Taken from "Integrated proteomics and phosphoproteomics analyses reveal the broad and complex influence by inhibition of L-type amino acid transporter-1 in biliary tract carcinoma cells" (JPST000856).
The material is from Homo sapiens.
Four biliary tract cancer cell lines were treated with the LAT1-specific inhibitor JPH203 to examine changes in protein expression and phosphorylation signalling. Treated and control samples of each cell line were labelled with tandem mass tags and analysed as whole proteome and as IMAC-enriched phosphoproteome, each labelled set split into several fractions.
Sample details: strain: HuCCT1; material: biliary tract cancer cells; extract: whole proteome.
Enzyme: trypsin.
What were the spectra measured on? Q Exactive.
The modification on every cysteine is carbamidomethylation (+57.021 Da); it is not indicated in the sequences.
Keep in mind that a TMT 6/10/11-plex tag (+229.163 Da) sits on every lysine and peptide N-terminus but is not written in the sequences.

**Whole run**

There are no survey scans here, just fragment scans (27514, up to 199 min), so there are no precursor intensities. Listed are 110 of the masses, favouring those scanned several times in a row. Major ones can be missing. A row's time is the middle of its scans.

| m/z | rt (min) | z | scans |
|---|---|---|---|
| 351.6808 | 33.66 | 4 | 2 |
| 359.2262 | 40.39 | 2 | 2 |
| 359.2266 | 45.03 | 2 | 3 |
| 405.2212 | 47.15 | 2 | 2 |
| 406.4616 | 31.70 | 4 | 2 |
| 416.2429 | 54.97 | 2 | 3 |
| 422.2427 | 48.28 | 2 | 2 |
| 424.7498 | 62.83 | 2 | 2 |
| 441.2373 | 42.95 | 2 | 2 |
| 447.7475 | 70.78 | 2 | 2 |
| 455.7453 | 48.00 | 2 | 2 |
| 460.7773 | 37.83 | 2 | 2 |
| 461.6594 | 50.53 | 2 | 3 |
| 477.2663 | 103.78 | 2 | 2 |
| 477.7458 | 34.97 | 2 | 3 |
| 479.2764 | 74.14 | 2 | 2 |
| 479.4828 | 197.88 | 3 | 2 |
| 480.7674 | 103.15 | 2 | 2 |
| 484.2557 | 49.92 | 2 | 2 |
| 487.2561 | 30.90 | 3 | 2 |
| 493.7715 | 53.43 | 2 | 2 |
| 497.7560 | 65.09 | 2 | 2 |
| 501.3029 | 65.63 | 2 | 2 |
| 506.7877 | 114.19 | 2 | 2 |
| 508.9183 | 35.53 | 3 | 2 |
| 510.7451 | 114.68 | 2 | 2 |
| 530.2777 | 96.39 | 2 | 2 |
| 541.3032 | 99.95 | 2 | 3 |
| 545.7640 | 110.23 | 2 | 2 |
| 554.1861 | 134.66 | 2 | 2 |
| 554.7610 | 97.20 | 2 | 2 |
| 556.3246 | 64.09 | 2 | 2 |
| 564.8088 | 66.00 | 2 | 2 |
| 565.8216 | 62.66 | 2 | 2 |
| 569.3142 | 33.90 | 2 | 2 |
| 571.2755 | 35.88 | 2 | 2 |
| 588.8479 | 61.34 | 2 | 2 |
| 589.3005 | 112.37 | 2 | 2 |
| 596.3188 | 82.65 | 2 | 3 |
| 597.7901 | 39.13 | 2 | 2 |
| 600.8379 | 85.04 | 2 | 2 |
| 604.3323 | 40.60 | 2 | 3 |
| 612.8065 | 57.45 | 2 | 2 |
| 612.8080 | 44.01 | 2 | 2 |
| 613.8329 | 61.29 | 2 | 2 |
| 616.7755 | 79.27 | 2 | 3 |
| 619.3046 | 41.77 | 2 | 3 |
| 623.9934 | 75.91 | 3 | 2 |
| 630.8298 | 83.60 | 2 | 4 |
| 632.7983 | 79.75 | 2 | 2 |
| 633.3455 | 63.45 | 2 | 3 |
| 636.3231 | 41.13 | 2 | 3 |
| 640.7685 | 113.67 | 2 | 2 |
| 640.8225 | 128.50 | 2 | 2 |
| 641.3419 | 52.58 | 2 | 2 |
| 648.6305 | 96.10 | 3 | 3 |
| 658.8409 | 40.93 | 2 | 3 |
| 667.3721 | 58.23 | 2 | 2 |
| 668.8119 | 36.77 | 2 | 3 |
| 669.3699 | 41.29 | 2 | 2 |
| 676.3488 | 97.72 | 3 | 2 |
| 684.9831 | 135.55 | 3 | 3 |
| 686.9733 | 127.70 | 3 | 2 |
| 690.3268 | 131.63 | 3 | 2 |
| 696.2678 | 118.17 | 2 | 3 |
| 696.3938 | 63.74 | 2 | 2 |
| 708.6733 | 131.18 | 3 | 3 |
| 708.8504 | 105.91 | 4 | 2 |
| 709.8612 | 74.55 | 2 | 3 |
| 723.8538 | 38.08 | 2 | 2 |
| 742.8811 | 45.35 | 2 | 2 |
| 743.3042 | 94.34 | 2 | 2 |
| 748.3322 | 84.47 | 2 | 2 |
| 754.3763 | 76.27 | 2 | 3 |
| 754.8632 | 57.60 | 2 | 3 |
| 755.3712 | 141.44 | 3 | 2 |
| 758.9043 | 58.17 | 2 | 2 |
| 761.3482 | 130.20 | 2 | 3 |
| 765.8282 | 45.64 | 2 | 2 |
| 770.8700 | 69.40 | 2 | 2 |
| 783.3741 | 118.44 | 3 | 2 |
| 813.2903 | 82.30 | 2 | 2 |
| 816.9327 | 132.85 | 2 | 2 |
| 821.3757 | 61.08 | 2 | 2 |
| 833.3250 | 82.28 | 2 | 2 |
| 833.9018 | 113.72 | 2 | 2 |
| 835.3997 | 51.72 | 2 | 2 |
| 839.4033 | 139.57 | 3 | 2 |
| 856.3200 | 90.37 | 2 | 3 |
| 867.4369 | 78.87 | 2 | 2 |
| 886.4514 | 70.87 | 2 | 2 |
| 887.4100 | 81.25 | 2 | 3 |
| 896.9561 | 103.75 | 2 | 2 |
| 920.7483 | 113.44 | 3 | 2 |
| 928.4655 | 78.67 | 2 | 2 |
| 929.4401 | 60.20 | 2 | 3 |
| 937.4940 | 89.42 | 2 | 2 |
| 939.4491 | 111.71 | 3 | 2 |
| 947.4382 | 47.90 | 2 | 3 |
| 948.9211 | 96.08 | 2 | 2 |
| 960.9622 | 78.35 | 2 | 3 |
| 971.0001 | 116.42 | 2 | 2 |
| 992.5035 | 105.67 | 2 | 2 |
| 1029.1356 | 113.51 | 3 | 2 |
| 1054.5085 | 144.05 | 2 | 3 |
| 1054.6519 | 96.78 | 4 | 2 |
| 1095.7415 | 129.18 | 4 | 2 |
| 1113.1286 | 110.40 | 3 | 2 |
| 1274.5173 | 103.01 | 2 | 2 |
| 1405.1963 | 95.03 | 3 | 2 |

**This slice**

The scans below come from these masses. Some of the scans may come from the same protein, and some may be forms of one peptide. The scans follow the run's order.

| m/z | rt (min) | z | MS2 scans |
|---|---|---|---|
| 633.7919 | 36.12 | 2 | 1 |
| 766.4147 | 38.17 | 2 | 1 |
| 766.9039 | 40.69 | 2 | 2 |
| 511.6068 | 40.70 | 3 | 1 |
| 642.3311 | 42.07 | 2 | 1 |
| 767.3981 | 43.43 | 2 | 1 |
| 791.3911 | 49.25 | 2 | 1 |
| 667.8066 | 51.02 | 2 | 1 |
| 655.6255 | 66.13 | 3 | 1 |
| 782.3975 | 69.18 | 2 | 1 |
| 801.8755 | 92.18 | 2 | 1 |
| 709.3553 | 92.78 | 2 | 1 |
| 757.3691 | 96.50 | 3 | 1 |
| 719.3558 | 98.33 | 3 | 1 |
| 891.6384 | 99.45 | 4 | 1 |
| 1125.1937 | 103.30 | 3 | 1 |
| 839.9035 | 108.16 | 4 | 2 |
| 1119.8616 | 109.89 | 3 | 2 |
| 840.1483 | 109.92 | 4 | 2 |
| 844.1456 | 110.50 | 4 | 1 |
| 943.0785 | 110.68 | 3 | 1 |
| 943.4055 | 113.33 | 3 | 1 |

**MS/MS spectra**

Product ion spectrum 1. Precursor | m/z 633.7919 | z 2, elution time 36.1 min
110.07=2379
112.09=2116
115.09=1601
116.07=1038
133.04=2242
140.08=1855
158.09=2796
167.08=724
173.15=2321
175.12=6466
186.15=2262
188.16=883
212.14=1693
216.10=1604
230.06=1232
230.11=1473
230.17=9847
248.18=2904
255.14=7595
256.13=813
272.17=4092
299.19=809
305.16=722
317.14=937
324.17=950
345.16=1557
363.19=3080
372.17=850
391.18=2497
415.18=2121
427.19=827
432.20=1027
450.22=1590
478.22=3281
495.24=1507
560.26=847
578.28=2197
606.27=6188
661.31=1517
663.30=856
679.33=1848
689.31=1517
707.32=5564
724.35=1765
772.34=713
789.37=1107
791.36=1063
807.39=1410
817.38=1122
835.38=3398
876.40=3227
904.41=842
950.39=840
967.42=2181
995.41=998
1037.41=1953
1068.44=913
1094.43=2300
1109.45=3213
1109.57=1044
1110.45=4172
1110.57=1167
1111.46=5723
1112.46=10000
Proposed sequence: unknown

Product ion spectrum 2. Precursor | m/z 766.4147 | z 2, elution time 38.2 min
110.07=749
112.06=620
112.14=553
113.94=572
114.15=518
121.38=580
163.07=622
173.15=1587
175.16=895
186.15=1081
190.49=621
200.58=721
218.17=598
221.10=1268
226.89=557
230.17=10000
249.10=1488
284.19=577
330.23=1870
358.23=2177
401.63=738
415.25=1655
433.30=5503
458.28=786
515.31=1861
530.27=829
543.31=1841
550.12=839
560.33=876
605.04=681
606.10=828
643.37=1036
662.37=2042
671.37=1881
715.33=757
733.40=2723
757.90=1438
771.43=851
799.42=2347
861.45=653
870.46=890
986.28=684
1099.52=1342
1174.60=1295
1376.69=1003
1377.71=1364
Proposed sequence: QGQQQAGGDGK (confidence 99%)
Protein: a variant or close relative of Heterogeneous nuclear ribonucleoprotein U (HNRNPU, Q00839)
Ions assigned: y2 (433.30) | y5 (662.37) | y6 (733.40) | y7 (861.45) | y10 (1174.60) | b1 (358.23) | b2 (415.25) | b3 (543.31) | b4 (671.37) | b5 (799.42) | b6 (870.46) | b9 (1099.52) | a1 (330.23) | a3 (515.31) | a4 (643.37) | a5 (771.43) | precursor-NH3++ (757.90) | cleaved tag (230.17)

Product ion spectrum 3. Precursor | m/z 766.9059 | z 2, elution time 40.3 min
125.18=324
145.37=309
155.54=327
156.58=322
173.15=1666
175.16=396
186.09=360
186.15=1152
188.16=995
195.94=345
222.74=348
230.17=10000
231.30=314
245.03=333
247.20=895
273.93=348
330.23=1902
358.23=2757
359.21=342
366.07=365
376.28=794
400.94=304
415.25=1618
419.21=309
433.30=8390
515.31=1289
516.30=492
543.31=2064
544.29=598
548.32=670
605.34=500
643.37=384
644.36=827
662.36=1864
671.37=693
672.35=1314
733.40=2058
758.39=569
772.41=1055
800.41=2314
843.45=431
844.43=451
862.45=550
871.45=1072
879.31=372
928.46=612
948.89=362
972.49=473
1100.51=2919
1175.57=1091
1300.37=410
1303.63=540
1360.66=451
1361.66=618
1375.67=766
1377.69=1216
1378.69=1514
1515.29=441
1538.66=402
Proposed sequence: QGQQQ[+0.9840]AGGDGK (confidence 45%) or QGQ[+0.9840]QQAGGDGK (confidence 25%) or QGQQ[+0.9840]QAGGDGK (confidence 25%)
Protein: a variant or close relative of Heterogeneous nuclear ribonucleoprotein U (HNRNPU, Q00839)
Ions assigned (best match): y1 (376.28) | y2 (433.30) | y3 (548.32) | y4 (605.34) | y5 (662.36) | y6 (733.40) | y7 (862.45) | y10 (1175.57) | b1 (358.23) | b2 (415.25) | b3 (543.31) | b4 (671.37) | b5 (800.41) | b6 (871.45) | b7 (928.46) | b9 (1100.51) | y5-H2O (644.36) | y7-H2O (844.43) | y8-H2O (972.49) | a1 (330.23) | a3 (515.31) | a4 (643.37) | a5 (772.41) | a6 (843.45) | precursor-NH3++ (758.39) | internal GQ (186.09) | cleaved tag (230.17)

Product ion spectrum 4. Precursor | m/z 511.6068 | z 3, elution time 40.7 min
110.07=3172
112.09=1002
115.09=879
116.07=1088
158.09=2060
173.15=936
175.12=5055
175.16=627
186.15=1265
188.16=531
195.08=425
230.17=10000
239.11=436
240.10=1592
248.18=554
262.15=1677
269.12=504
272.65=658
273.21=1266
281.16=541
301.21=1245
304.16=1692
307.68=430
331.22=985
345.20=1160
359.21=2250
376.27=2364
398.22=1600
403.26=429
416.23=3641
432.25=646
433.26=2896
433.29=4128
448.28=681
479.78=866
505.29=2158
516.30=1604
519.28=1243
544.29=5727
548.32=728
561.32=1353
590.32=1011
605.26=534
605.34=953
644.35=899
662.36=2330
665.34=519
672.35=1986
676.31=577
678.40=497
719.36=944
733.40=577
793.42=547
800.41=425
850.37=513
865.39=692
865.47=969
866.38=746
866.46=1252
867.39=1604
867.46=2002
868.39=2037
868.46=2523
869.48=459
Compared with scan 2, the neutral mass is about 0.98 Da heavier. The peaks in common include scan 2's y2, y5 and y6. Moved by the same mass: scan 2's b1 to 359.21, b2 to 416.23, b3 to 544.29, b4 to 672.35, b5 to 800.41.
Proposed sequence: Q[+0.9840]GQQQAGGDGK (confidence 99%)
Protein: a variant or close relative of Heterogeneous nuclear ribonucleoprotein U (HNRNPU, Q00839)
Ions assigned: y1 (376.27) | y2 (433.29) | y3 (548.32) | y4 (605.34) | y5 (662.36) | y6 (733.40) | b1 (359.21) | b2 (416.23) | b3 (544.29) | b4 (672.35) | b5 (800.41) | y5-H2O (644.35) | b2-H2O (398.22) | a1 (331.22) | a3 (516.30) | cleaved tag (230.17)

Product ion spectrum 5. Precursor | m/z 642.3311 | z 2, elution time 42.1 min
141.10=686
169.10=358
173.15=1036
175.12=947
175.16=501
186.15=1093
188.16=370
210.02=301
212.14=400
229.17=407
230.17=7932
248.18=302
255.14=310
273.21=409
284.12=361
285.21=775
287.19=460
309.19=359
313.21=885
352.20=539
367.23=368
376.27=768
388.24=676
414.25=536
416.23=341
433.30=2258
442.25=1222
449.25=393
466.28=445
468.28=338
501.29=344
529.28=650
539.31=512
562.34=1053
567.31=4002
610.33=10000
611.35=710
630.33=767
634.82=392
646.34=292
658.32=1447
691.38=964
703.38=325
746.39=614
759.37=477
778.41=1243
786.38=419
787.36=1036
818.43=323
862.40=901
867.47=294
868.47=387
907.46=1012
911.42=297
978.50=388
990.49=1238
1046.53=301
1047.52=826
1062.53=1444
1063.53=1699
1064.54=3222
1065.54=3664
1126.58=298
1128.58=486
Proposed sequence: M[+15.9949]ESEEGK (confidence 90%)
Protein: Protein PML (PML, P29590)
Ions assigned: y1 (376.27) | y2 (433.30) | y3 (562.34) | y4 (691.38) | y5 (778.41) | y6 (907.46) | b2-CH4SO (442.25) | b3-CH4SO (529.28) | b4-CH4SO (658.32) | b5-CH4SO (787.36) | precursor-CH4SO++ (610.33) | cleaved tag (230.17)

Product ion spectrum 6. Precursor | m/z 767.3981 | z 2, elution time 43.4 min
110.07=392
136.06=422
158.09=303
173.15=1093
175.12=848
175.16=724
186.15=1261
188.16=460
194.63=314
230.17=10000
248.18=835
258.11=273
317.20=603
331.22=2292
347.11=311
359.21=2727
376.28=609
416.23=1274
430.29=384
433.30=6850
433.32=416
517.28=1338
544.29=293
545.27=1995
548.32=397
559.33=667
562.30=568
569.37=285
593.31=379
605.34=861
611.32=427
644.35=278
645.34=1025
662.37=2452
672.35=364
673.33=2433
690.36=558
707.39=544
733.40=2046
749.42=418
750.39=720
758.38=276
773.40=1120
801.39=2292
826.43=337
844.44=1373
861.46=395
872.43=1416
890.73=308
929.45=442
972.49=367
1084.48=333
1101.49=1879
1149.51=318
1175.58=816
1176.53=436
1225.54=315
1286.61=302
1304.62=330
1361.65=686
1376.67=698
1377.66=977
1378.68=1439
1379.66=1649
Against scan 4, the neutral mass is about 0.98 Da heavier. Recurring here: scan 4's b1, b2, y1, y2, y3, y4, y5 and y6. Moved by the same mass: that scan's b3 to 545.27, b4 to 673.33, b5 to 801.39.
Proposed sequence: Q[+0.9840]GQ[+0.9840]QQAGGDGK (confidence 85%) or Q[+0.9840]GQQ[+0.9840]QAGGDGK (confidence 10%)
Protein: a variant or close relative of Heterogeneous nuclear ribonucleoprotein U (HNRNPU, Q00839)
Ions assigned (best match): y1 (376.28) | y2 (433.30) | y3 (548.32) | y4 (605.34) | y5 (662.37) | y6 (733.40) | y7 (861.46) | y10 (1175.58) | b1 (359.21) | b2 (416.23) | b3 (545.27) | b4 (673.33) | b5 (801.39) | b6 (872.43) | b7 (929.45) | b9 (1101.49) | y5-H2O (644.35) | y5-NH3 (645.34) | y7-NH3 (844.44) | y8-NH3 (972.49) | b9-NH3 (1084.48) | a1 (331.22) | a3 (517.28) | a5 (773.40) | internal Q[+0.9840]Q (258.11) | cleaved tag (230.17)

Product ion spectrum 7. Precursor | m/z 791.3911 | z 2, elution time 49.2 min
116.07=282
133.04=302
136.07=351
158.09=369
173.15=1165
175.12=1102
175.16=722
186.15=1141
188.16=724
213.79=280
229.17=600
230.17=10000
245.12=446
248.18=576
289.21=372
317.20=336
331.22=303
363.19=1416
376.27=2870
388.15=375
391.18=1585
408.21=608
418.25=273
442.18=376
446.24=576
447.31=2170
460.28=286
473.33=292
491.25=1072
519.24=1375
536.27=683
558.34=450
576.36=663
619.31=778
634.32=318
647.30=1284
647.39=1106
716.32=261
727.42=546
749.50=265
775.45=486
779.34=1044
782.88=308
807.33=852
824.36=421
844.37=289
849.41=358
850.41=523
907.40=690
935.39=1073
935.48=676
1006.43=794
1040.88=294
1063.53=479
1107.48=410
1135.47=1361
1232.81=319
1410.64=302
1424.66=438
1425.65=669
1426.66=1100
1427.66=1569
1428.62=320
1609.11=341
Proposed sequence: CQ[+0.9840]QCQAEAK (confidence 99%)
Protein: Protein PML (PML, P29590)
Ions assigned: y1 (376.27) | y2 (447.31) | y3 (576.36) | y4 (647.39) | y5 (775.45) | y6 (935.48) | y7 (1063.53) | b2 (519.24) | b3 (647.30) | b4 (807.33) | b5 (935.39) | b6 (1006.43) | b7 (1135.47) | y3-H2O (558.34) | a2 (491.25) | a3 (619.31) | a4 (779.34) | a5 (907.40) | a7 (1107.48) | precursor-NH3++ (782.88) | C(cam) immonium (133.04) | cleaved tag (230.17)

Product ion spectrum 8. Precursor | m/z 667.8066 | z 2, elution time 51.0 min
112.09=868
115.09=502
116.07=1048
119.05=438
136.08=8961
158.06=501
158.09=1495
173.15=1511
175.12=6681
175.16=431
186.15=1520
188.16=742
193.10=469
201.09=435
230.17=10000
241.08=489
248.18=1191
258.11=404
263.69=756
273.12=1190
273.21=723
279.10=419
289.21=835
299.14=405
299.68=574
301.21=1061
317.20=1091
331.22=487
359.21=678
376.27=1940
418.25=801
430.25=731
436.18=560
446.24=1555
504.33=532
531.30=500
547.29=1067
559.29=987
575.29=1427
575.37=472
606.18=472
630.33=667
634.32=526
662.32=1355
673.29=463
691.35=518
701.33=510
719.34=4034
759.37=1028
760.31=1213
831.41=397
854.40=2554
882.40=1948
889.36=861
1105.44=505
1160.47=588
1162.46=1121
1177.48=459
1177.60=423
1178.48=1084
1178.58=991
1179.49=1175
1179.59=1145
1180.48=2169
Proposed sequence: SQ[+0.9840]ESGYYDR (confidence 99%)
Protein: Matrin-3 (MATR3, P43243)
Ions assigned: y1 (175.12) | y5 (673.29) | y7 (889.36) | b1 (317.20) | b2 (446.24) | b3 (575.29) | b4 (662.32) | b5 (719.34) | b6 (882.40) | y1-NH3 (158.09) | y2-NH3 (273.12) | y3-NH3 (436.18) | b5-H2O (701.33) | a1 (289.21) | a2 (418.25) | a3 (547.29) | a4 (634.32) | a5 (691.35) | a6 (854.40) | internal YD (279.10) | R-NH3 immonium (112.09) | Y immonium (136.08) | cleaved tag (230.17)

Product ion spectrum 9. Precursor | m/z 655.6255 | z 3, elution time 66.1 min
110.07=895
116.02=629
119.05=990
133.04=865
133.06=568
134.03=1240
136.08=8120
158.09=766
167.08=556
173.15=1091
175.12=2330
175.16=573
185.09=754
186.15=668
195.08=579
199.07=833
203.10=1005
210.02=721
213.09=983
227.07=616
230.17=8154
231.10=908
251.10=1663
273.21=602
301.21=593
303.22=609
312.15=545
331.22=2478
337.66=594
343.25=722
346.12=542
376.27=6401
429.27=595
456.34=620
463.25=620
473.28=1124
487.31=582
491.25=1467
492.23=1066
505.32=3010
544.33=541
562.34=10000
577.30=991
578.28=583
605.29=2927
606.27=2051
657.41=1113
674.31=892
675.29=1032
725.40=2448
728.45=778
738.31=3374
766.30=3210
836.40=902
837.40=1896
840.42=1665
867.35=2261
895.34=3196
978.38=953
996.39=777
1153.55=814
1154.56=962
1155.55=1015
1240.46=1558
Proposed sequence: TCN[+0.9840]CETEDYGEK (confidence 99%)
Protein: Heterogeneous nuclear ribonucleoprotein U (HNRNPU, Q00839)
Ions assigned: y1 (376.27) | y2 (505.32) | y3 (562.34) | y4 (725.40) | y5 (840.42) | b1 (331.22) | b2 (491.25) | b3 (606.27) | b4 (766.30) | b5 (895.34) | b6 (996.39) | b8 (1240.46) | y2-H2O (487.31) | y3-H2O (544.33) | b6-H2O (978.38) | a1 (303.22) | a2 (463.25) | a3 (578.28) | a4 (738.31) | a5 (867.35) | internal ET-CO (203.10) | internal ET-H2O (213.09) | internal ET (231.10) | internal TED (346.12) | C(cam) immonium (133.04) | Y immonium (136.08) | cleaved tag (230.17)

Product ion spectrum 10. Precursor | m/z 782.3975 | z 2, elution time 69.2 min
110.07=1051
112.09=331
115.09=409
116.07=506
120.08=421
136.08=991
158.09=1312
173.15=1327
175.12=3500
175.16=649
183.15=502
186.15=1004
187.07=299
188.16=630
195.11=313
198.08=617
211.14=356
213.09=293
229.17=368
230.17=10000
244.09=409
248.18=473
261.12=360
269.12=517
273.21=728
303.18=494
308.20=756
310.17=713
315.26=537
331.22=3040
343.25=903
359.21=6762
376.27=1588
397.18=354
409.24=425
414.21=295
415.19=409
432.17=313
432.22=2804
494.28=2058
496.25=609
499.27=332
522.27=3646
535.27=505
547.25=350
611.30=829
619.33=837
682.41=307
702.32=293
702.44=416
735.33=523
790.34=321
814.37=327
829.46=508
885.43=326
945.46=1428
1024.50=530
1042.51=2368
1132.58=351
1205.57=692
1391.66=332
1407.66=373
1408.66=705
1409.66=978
Proposed sequence: EYPPITSDQ[+0.9840]QR (confidence 90%) or EYPPITSDQQ[+0.9840]R (confidence 10%)
Protein: Occludin (OCLN, Q16625)
Ions assigned (best match): y1 (175.12) | y2 (303.18) | y3 (432.22) | y4 (547.25) | y6 (735.33) | y8 (945.46) | y9 (1042.51) | y10 (1205.57) | b1 (359.21) | b2 (522.27) | b3 (619.33) | b5 (829.46) | b8 (1132.58) | y1-NH3 (158.09) | y3-H2O (414.21) | y3-NH3 (415.19) | y9-H2O (1024.50) | a1 (331.22) | a2 (494.28) | internal PI-CO (183.15) | internal PP (195.11) | internal PI (211.14) | internal YP (261.12) | internal PPI (308.20) | internal PPIT (409.24) | internal PPITSD (611.30) | R-NH3 immonium (112.09) | Y immonium (136.08) | cleaved tag (230.17)

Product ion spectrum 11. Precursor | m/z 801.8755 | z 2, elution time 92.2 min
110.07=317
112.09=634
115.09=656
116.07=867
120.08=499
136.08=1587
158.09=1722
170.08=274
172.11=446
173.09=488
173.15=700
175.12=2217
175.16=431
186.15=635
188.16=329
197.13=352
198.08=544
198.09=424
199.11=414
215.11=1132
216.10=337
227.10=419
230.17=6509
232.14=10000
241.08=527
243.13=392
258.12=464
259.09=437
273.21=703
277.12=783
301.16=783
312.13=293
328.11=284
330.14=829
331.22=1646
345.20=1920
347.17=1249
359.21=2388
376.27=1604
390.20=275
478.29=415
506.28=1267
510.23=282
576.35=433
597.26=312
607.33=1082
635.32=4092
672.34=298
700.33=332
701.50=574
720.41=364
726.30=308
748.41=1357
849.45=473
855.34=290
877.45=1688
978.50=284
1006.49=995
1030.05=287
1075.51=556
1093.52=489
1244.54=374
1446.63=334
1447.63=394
Proposed sequence: EFELEESYN[+0.9840]GR (confidence 99%)
Protein: FK506-binding protein 15 (FKBP15, Q5T1M5)
Ions assigned: y1 (175.12) | y2 (232.14) | y3 (347.17) | y4 (510.23) | y5 (597.26) | y6 (726.30) | y7 (855.34) | y10 (1244.54) | b1 (359.21) | b2 (506.28) | b3 (635.32) | b4 (748.41) | b5 (877.45) | b6 (1006.49) | b7 (1093.52) | y1-NH3 (158.09) | y2-NH3 (215.11) | y3-NH3 (330.14) | b7-H2O (1075.51) | a1 (331.22) | a2 (478.29) | a3 (607.33) | a4 (720.41) | a5 (849.45) | a6 (978.50) | internal EE-H2O (241.08) | internal EL (243.13) | internal EE (259.09) | internal FE (277.12) | internal FEL (390.20) | R-NH3 immonium (112.09) | F immonium (120.08) | Y immonium (136.08) | cleaved tag (230.17)

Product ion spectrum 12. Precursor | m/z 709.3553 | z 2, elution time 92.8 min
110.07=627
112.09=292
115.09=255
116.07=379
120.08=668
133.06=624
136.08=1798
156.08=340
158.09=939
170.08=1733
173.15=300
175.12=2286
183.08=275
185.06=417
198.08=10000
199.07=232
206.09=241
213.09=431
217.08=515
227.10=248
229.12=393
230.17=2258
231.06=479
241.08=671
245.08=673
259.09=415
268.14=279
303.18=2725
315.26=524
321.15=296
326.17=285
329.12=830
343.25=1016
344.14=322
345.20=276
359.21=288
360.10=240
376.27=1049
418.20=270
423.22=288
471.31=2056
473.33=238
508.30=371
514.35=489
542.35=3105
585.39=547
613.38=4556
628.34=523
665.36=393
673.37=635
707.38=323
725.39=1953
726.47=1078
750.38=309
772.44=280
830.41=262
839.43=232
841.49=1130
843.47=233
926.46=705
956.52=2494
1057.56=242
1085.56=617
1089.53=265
Proposed sequence: LQAALDDEEAGG (confidence 99%)
Protein: Heterogeneous nuclear ribonucleoprotein U (HNRNPU, Q00839)
Ions assigned: y2 (133.06) | b1 (343.25) | b2 (471.31) | b3 (542.35) | b4 (613.38) | b5 (726.47) | b6 (841.49) | b7 (956.52) | b8 (1085.56) | a1 (315.26) | a3 (514.35) | a4 (585.39) | a8 (1057.56) | internal LDD (344.14) | internal DDE (360.10) | cleaved tag (230.17)

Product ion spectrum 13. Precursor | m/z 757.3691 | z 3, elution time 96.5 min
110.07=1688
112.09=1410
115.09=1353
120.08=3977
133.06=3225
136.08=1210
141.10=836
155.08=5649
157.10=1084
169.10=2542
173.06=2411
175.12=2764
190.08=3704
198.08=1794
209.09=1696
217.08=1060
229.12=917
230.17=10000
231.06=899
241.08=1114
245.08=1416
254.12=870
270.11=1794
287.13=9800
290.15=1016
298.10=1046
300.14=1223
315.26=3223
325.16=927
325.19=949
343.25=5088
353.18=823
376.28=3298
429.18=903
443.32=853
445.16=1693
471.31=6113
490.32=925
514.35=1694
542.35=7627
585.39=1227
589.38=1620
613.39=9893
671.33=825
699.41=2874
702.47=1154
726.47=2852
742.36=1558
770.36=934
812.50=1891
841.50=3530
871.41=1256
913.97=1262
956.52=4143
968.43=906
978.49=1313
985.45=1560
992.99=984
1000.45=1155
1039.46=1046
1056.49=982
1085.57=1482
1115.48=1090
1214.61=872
Relative to scan 12, the neutral mass is about 852.39 Da heavier. Recurring here: that scan's b1, b2, b3, b4, b5, b6, b7 and b8. Shifted by that mass: scan 12's y2 to 985.45 (y10 here).
Proposed sequence: LQAALDDEEAGGRPAMEPGN (confidence 99%)
Protein: Heterogeneous nuclear ribonucleoprotein U (HNRNPU, Q00839)
Ions assigned: y1 (133.06) | y2 (190.08) | y3 (287.13) | y8 (871.41) | y10 (985.45) | y11 (1056.49) | b1 (343.25) | b2 (471.31) | b3 (542.35) | b4 (613.39) | b5 (726.47) | b6 (841.50) | b7 (956.52) | b8 (1085.57) | b9 (1214.61) | y2-NH3 (173.06) | y3-NH3 (270.11) | y10-NH3 (968.43) | y11-NH3 (1039.46) | a1 (315.26) | a2 (443.32) | a3 (514.35) | a4 (585.39) | internal PA-CO (141.10) | internal PG (155.08) | internal PA (169.10) | internal DE-CO (217.08) | internal LD (229.12) | internal DD (231.06) | internal DE (245.08) | internal PAM (300.14) | internal PAME (429.18) | internal DEEA (445.16) | R-NH3 immonium (112.09) | cleaved tag (230.17)

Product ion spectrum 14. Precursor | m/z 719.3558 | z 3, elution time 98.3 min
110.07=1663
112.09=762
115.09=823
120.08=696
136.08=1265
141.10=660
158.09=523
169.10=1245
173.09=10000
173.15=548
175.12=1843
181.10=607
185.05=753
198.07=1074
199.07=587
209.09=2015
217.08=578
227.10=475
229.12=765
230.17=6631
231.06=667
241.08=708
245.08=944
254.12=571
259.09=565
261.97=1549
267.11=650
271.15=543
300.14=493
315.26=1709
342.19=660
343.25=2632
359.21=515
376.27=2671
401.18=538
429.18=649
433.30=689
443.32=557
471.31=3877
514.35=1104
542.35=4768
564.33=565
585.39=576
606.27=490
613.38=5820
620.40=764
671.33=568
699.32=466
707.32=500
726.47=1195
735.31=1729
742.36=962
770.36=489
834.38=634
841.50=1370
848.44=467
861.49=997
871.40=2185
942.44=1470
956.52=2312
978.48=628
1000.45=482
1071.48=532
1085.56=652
Against scan 13, this peptide measures about 114.04 Da lighter. Recurring here: that scan's b1, b2, b3, b4, b5, b6, b7 and b8. Shifted by that mass: scan 13's y3 to 173.09 (y2 here), y10 to 871.40 (y9 here), y11 to 942.44 (y10 here).
Proposed sequence: LQAALDDEEAGGRPAMEPG (confidence 99%)
Protein: Heterogeneous nuclear ribonucleoprotein U (HNRNPU, Q00839)
Ions assigned: y2 (173.09) | y9 (871.40) | y10 (942.44) | y11 (1071.48) | b1 (343.25) | b2 (471.31) | b3 (542.35) | b4 (613.38) | b5 (726.47) | b6 (841.50) | b7 (956.52) | b8 (1085.56) | a1 (315.26) | a2 (443.32) | a3 (514.35) | a4 (585.39) | internal PA-CO (141.10) | internal PA (169.10) | internal EP-H2O (209.09) | internal DE-CO (217.08) | internal EP (227.10) | internal LD (229.12) | internal DD (231.06) | internal EE-H2O (241.08) | internal DE (245.08) | internal EE (259.09) | internal GGR (271.15) | internal PAM (300.14) | internal AGGR (342.19) | internal PAME (429.18) | R-NH3 immonium (112.09) | cleaved tag (230.17)

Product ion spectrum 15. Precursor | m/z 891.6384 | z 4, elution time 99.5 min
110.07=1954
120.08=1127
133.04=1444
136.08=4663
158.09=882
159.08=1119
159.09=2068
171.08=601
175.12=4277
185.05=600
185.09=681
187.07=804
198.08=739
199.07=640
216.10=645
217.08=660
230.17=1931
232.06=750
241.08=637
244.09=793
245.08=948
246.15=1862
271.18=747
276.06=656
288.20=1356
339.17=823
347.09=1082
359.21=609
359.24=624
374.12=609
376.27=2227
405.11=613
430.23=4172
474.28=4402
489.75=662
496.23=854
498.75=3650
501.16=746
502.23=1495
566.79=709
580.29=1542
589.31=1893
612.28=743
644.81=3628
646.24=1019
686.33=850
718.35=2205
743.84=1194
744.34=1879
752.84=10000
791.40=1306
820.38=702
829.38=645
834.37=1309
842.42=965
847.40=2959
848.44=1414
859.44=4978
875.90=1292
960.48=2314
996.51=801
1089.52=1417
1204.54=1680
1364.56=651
Proposed sequence: RTEQDHYETDYTTGGESCDELEEDWIR (confidence 99%)
Protein: Occludin (OCLN, Q16625)
Ions assigned: y1 (175.12) | y2 (288.20) | y3 (474.28) | y4 (589.31) | y5 (718.35) | y6 (847.40) | y7 (960.48) | y8 (1089.52) | y9 (1204.54) | y10 (1364.56) | b5 (859.44) | b5++ (430.23) | b6 (996.51) | b6++ (498.75) | b7++ (580.29) | b8++ (644.81) | b10++ (752.84) | b10+++ (502.23) | b11++ (834.37) | y1-NH3 (158.09) | y2-NH3 (271.18) | y6-H2O (829.38) | b5-NH3 (842.42) | b6-H2O++ (489.75) | b9-H2O++ (686.33) | b10-H2O++ (743.84) | b10-NH3++ (744.34) | b12-H2O++ (875.90) | internal TG (159.08) | internal GE (187.07) | internal TD-H2O (199.07) | internal TGG (216.10) | internal TD (217.08) | internal QD (244.09) | internal DE (245.08) | internal CD (276.06) | internal EED (374.12) | internal CDE (405.11) | H immonium (110.07) | C(cam) immonium (133.04) | Y immonium (136.08) | W immonium (159.09) | cleaved tag (230.17)

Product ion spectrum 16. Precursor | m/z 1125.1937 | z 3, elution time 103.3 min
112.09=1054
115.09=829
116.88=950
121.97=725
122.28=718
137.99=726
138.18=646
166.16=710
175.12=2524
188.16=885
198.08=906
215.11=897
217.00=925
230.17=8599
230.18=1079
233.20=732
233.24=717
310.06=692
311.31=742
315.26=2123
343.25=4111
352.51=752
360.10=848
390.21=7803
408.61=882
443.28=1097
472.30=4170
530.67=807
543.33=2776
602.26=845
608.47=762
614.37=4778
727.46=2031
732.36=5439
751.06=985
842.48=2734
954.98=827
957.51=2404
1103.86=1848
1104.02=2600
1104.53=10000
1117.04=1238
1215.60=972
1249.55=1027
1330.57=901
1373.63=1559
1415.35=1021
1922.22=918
Proposed sequence: LQ[+0.9840]AALDDEEAGGRPAM[+15.9949]EPGN[+0.9840]GSLDLGGDSAGR (confidence 90%)
Protein: Heterogeneous nuclear ribonucleoprotein U (HNRNPU, Q00839)
Ions assigned: y1 (175.12) | y4 (390.21) | y8 (732.36) | y12 (1104.53) | y15 (1373.63) | b1 (343.25) | b2 (472.30) | b3 (543.33) | b4 (614.37) | b5 (727.46) | b6 (842.48) | b7 (957.51) | b9 (1215.60) | y2-NH3 (215.11) | a1 (315.26) | precursor-CH4SO+++ (1103.86) | internal DDE (360.10) | R-NH3 immonium (112.09) | cleaved tag (230.17)

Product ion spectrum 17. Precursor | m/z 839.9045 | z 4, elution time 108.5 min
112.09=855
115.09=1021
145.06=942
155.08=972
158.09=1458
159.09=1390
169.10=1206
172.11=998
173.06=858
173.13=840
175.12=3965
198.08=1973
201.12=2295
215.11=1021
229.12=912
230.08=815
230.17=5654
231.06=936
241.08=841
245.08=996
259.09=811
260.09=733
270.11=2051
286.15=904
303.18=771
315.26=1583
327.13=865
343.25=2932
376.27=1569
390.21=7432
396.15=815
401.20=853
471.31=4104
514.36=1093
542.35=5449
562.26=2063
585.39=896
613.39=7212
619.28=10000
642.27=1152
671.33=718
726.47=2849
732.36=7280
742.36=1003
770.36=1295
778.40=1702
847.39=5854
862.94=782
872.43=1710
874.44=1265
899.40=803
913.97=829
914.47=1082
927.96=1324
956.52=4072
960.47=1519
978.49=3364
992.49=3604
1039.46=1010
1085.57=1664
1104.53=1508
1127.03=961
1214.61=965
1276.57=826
Compared with scan 16, the neutral mass is about 16.97 Da lighter. The peaks in common include that scan's b1, y1, y4, y8 and y12.
Proposed sequence: LQAALDDEEAGGRPAMEPGN[+0.9840]GSLDLGGDSAGR (confidence 95%)
Protein: Heterogeneous nuclear ribonucleoprotein U (HNRNPU, Q00839)
Ions assigned: y1 (175.12) | y3 (303.18) | y4 (390.21) | y6 (562.26) | y7 (619.28) | y8 (732.36) | y9 (847.39) | y10 (960.47) | y12 (1104.53) | y14 (1276.57) | b1 (343.25) | b2 (471.31) | b3 (542.35) | b4 (613.39) | b5 (726.47) | b7 (956.52) | b8 (1085.57) | b9 (1214.61) | b13++ (778.40) | b16++ (927.96) | b17++ (992.49) | b20++ (1127.03) | y1-NH3 (158.09) | y2-NH3 (215.11) | y3-NH3 (286.15) | a1 (315.26) | a3 (514.36) | a4 (585.39) | internal GS (145.06) | internal PG (155.08) | internal PA (169.10) | internal GN[+0.9840] (173.06) | internal SL-CO (173.13) | internal SL (201.12) | internal LD (229.12) | internal GN[+0.9840]G (230.08) | internal DD (231.06) | internal EE-H2O (241.08) | internal DE (245.08) | internal EE (259.09) | internal N[+0.9840]GS (260.09) | internal PGN[+0.9840] (270.11) | internal PGN[+0.9840]G (327.13) | R-NH3 immonium (112.09) | cleaved tag (230.17)

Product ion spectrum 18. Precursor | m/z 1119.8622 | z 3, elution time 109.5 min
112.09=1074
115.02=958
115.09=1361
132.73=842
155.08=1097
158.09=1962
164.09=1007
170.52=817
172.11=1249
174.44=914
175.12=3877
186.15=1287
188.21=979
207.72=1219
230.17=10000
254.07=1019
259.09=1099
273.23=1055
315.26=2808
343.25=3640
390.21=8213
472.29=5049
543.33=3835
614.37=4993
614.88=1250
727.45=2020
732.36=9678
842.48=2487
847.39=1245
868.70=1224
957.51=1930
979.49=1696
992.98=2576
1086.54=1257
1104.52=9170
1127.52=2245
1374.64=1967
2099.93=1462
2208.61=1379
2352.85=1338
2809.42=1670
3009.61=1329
Against scan 17, this peptide measures about 0.98 Da heavier. Shared peaks include scan 17's b1, y1, y4, y8, y9 and y12. Shifted by that mass: scan 17's b2 to 472.29, b3 to 543.33, b4 to 614.37, b5 to 727.45, b7 to 957.51.
Proposed sequence: LQ[+0.9840]AALDDEEAGGRPAMEPGN[+0.9840]GSLDLGGDSAGR (confidence 90%)
Protein: Heterogeneous nuclear ribonucleoprotein U (HNRNPU, Q00839)
Ions assigned: y1 (175.12) | y4 (390.21) | y8 (732.36) | y9 (847.39) | y12 (1104.52) | b1 (343.25) | b2 (472.29) | b3 (543.33) | b4 (614.37) | b5 (727.45) | b6 (842.48) | b7 (957.51) | b8 (1086.54) | b17++ (992.98) | b20++ (1127.52) | y1-NH3 (158.09) | a1 (315.26) | internal PG (155.08) | internal EE (259.09) | R-NH3 immonium (112.09) | cleaved tag (230.17)

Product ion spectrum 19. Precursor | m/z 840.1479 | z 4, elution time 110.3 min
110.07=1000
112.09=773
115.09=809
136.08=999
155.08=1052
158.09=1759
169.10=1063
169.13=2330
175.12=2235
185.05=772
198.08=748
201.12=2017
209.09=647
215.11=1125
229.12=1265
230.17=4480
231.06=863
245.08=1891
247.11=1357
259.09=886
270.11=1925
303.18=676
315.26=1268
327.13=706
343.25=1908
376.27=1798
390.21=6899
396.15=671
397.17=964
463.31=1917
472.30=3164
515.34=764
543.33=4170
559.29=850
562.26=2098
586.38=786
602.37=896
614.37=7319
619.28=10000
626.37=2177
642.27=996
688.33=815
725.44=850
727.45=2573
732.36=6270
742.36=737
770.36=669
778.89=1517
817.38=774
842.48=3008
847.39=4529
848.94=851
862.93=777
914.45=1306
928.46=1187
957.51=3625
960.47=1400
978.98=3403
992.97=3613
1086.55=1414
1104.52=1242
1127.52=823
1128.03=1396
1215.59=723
Same neutral mass as scan 18, at another charge. Shared peaks include that scan's b8, b17++, b20++, y1, y4, y8, y9 and y12.
Proposed sequence: LQ[+0.9840]AALDDEEAGGRPAMEPGN[+0.9840]GSLDLGGDSAGR (confidence 99%)
Protein: Heterogeneous nuclear ribonucleoprotein U (HNRNPU, Q00839)
Ions assigned: y1 (175.12) | y3 (303.18) | y4 (390.21) | y6 (562.26) | y7 (619.28) | y8 (732.36) | y9 (847.39) | y10 (960.47) | y12 (1104.52) | b1 (343.25) | b2 (472.30) | b3 (543.33) | b4 (614.37) | b5 (727.45) | b6 (842.48) | b7 (957.51) | b8 (1086.55) | b9 (1215.59) | b13++ (778.89) | b15++ (862.93) | b16++ (928.46) | b17++ (992.97) | b20++ (1127.52) | y1-NH3 (158.09) | y2-NH3 (215.11) | a1 (315.26) | a3 (515.34) | a4 (586.38) | internal PG (155.08) | internal PA (169.10) | internal SL (201.12) | internal LD (229.12) | internal DD (231.06) | internal DE (245.08) | internal EE (259.09) | internal PGN[+0.9840] (270.11) | internal PGN[+0.9840]G (327.13) | R-NH3 immonium (112.09) | cleaved tag (230.17) | b20++ 13C (1128.03)

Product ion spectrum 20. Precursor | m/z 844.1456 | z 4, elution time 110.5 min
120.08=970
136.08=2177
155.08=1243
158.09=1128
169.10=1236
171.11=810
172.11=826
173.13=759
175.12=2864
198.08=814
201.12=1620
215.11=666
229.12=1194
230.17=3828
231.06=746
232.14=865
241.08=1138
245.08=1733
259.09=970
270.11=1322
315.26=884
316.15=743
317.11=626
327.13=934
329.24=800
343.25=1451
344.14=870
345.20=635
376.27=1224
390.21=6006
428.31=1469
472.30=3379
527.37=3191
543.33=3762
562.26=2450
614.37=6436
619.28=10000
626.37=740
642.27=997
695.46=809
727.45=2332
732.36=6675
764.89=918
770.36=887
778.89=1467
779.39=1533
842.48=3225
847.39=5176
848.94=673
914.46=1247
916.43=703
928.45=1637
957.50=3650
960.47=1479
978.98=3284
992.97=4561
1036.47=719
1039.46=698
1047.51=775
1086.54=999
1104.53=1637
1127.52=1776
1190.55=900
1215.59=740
The same neutral mass as scan 16, in a different charge state, but 7 min later. A modification may sit on another residue here, which would move the fragments between the two sites. Recurring here: scan 16's b5, b6, b7, b9, y1, y4, y8 and y12.
Proposed sequence: LQ[+0.9840]AALDDEEAGGRPAMEP[+15.9949]GN[+0.9840]GSLDLGGDSAGR (confidence 90%) or LQ[+0.9840]AALDDEEAGGRPAM[+15.9949]EPGN[+0.9840]GSLDLGGDSAGR (confidence 5%)
Protein: Heterogeneous nuclear ribonucleoprotein U (HNRNPU, Q00839)
Ions assigned (best match): y1 (175.12) | y2 (232.14) | y4 (390.21) | y6 (562.26) | y7 (619.28) | y8 (732.36) | y9 (847.39) | y10 (960.47) | y11 (1047.51) | y12 (1104.53) | b1 (343.25) | b2 (472.30) | b3 (543.33) | b4 (614.37) | b5 (727.45) | b6 (842.48) | b7 (957.50) | b8 (1086.54) | b9 (1215.59) | b13++ (778.89) | b16++ (928.45) | b17++ (992.97) | y1-NH3 (158.09) | y2-NH3 (215.11) | a1 (315.26) | internal PA (169.10) | internal LG (171.11) | internal SL-CO (173.13) | internal SL (201.12) | internal LD (229.12) | internal DD (231.06) | internal EE-H2O (241.08) | internal DE (245.08) | internal EE (259.09) | internal SLD (316.15) | internal GN[+0.9840]GS (317.11) | internal LDD (344.14) | cleaved tag (230.17) | b13++ 13C (779.39)

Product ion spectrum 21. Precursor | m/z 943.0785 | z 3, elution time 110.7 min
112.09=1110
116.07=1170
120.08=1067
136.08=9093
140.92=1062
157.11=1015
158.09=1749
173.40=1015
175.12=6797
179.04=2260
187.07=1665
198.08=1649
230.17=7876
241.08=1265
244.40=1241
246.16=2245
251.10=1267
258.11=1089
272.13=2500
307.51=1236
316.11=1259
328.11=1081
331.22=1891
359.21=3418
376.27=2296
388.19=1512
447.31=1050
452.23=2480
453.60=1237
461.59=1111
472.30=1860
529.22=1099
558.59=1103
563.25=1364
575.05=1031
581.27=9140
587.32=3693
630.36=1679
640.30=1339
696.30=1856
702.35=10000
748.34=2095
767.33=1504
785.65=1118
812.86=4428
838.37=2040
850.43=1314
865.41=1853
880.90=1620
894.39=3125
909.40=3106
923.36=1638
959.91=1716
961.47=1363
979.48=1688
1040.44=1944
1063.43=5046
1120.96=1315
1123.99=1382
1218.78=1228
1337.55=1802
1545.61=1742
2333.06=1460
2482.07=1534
Proposed sequence: ELDDYREESEEYMAAADEYNR (confidence 99%)
Protein: Occludin (OCLN, Q16625)
Ions assigned: y1 (175.12) | y3 (452.23) | y4 (581.27) | y5 (696.30) | y6 (767.33) | y7 (838.37) | y8 (909.40) | y9 (1040.44) | y17++ (1063.43) | y18++ (1120.96) | b1 (359.21) | b2 (472.30) | b3 (587.32) | b4 (702.35) | b5 (865.41) | b8++ (640.30) | b10++ (748.34) | b11++ (812.86) | b12++ (894.39) | b13++ (959.91) | b17++ (1123.99) | y1-H2O (157.11) | y1-NH3 (158.09) | y2-NH3 (272.13) | y4-H2O (563.25) | a1 (331.22) | internal AD (187.07) | internal AAD (258.11) | internal ADE (316.11) | R-NH3 immonium (112.09) | Y immonium (136.08) | cleaved tag (230.17)

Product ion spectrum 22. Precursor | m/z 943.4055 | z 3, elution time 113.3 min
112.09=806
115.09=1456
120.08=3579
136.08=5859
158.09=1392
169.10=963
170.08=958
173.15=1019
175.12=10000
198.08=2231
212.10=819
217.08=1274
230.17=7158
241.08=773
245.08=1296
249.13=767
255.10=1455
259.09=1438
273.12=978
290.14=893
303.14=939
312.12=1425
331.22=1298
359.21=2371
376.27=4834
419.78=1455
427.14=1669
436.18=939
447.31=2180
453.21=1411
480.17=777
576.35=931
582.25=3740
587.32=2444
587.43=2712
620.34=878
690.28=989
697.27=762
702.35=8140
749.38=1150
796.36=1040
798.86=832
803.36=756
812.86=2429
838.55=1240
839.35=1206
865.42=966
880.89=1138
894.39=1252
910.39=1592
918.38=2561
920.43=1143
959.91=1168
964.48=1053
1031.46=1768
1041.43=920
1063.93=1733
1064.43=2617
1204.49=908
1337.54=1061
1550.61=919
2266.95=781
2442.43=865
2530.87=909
Relative to scan 21, this peptide measures about 0.98 Da heavier. The peaks in common include scan 21's b1, b3, b4, b11++, b12++, b13++ and y1. Shifted by that mass: scan 21's y3 to 453.21, y4 to 582.25, y5 to 697.27, y7 to 839.35, y8 to 910.39.
Proposed sequence: ELDDYREESEEYMAAADEYN[+0.9840]R (confidence 99%)
Protein: Occludin (OCLN, Q16625)
Ions assigned: y1 (175.12) | y2 (290.14) | y3 (453.21) | y4 (582.25) | y5 (697.27) | y7 (839.35) | y8 (910.39) | y9 (1041.43) | y10 (1204.49) | y17++ (1063.93) | b1 (359.21) | b3 (587.32) | b4 (702.35) | b11++ (812.86) | b12++ (894.39) | b13++ (959.91) | y1-NH3 (158.09) | y2-NH3 (273.12) | y3-NH3 (436.18) | a1 (331.22) | internal ES (217.08) | internal EE-H2O (241.08) | internal DE (245.08) | internal EE (259.09) | R-NH3 immonium (112.09) | Y immonium (136.08) | cleaved tag (230.17) | y17++ 13C (1064.43)

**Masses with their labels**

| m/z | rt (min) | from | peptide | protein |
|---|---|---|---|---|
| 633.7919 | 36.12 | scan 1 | not assigned | - |
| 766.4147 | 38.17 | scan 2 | QGQQQAGGDGK | a variant or close relative of HNRNPU |
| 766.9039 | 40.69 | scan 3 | QGQQQ[+0.9840]AGGDGK (site uncertain) | a variant or close relative of HNRNPU |
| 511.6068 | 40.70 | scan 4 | Q[+0.9840]GQQQAGGDGK | a variant or close relative of HNRNPU |
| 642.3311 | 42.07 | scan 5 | M[+15.9949]ESEEGK | PML |
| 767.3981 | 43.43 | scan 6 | Q[+0.9840]GQ[+0.9840]QQAGGDGK (site uncertain) | a variant or close relative of HNRNPU |
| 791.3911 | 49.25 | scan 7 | CQ[+0.9840]QCQAEAK | PML |
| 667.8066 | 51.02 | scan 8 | SQ[+0.9840]ESGYYDR | MATR3 |
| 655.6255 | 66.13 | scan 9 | TCN[+0.9840]CETEDYGEK | HNRNPU |
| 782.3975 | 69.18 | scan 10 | EYPPITSDQ[+0.9840]QR (site uncertain) | OCLN |
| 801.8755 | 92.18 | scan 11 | EFELEESYN[+0.9840]GR | FKBP15 |
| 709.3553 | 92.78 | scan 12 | LQAALDDEEAGG | HNRNPU |
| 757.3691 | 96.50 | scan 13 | LQAALDDEEAGGRPAMEPGN | HNRNPU |
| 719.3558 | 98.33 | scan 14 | LQAALDDEEAGGRPAMEPG | HNRNPU |
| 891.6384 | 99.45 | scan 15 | RTEQDHYETDYTTGGESCDELEEDWIR | OCLN |
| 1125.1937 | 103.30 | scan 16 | LQ[+0.9840]AALDDEEAGGRPAM[+15.9949]EPGN[+0.9840]GSLDLGGDSAGR | HNRNPU |
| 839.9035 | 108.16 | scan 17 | LQAALDDEEAGGRPAMEPGN[+0.9840]GSLDLGGDSAGR | HNRNPU |
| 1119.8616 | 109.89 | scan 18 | LQ[+0.9840]AALDDEEAGGRPAMEPGN[+0.9840]GSLDLGGDSAGR | HNRNPU |
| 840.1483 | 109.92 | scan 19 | LQ[+0.9840]AALDDEEAGGRPAMEPGN[+0.9840]GSLDLGGDSAGR | HNRNPU |
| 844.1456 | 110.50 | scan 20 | LQ[+0.9840]AALDDEEAGGRPAMEP[+15.9949]GN[+0.9840]GSLDLGGDSAGR (site uncertain) | HNRNPU |
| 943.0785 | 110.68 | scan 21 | ELDDYREESEEYMAAADEYNR | OCLN |
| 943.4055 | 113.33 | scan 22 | ELDDYREESEEYMAAADEYN[+0.9840]R | OCLN |

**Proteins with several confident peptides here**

- Scans 2, 3, 4, 6, 9, 12, 13, 14, 16, 17, 18, 19 and 20: 6 peptides of Heterogeneous nuclear ribonucleoprotein U (HNRNPU, Q00839) or of its close relatives.
- Scans 5 and 7: 2 peptides of Protein PML (PML, P29590). These scans cover residues 57-65 and 491-497 of its 882 residues.
- Scans 10, 15, 21 and 22: 3 peptides of Occludin (OCLN, Q16625). These scans cover residues 392-429 and 463-483 of its 522 residues.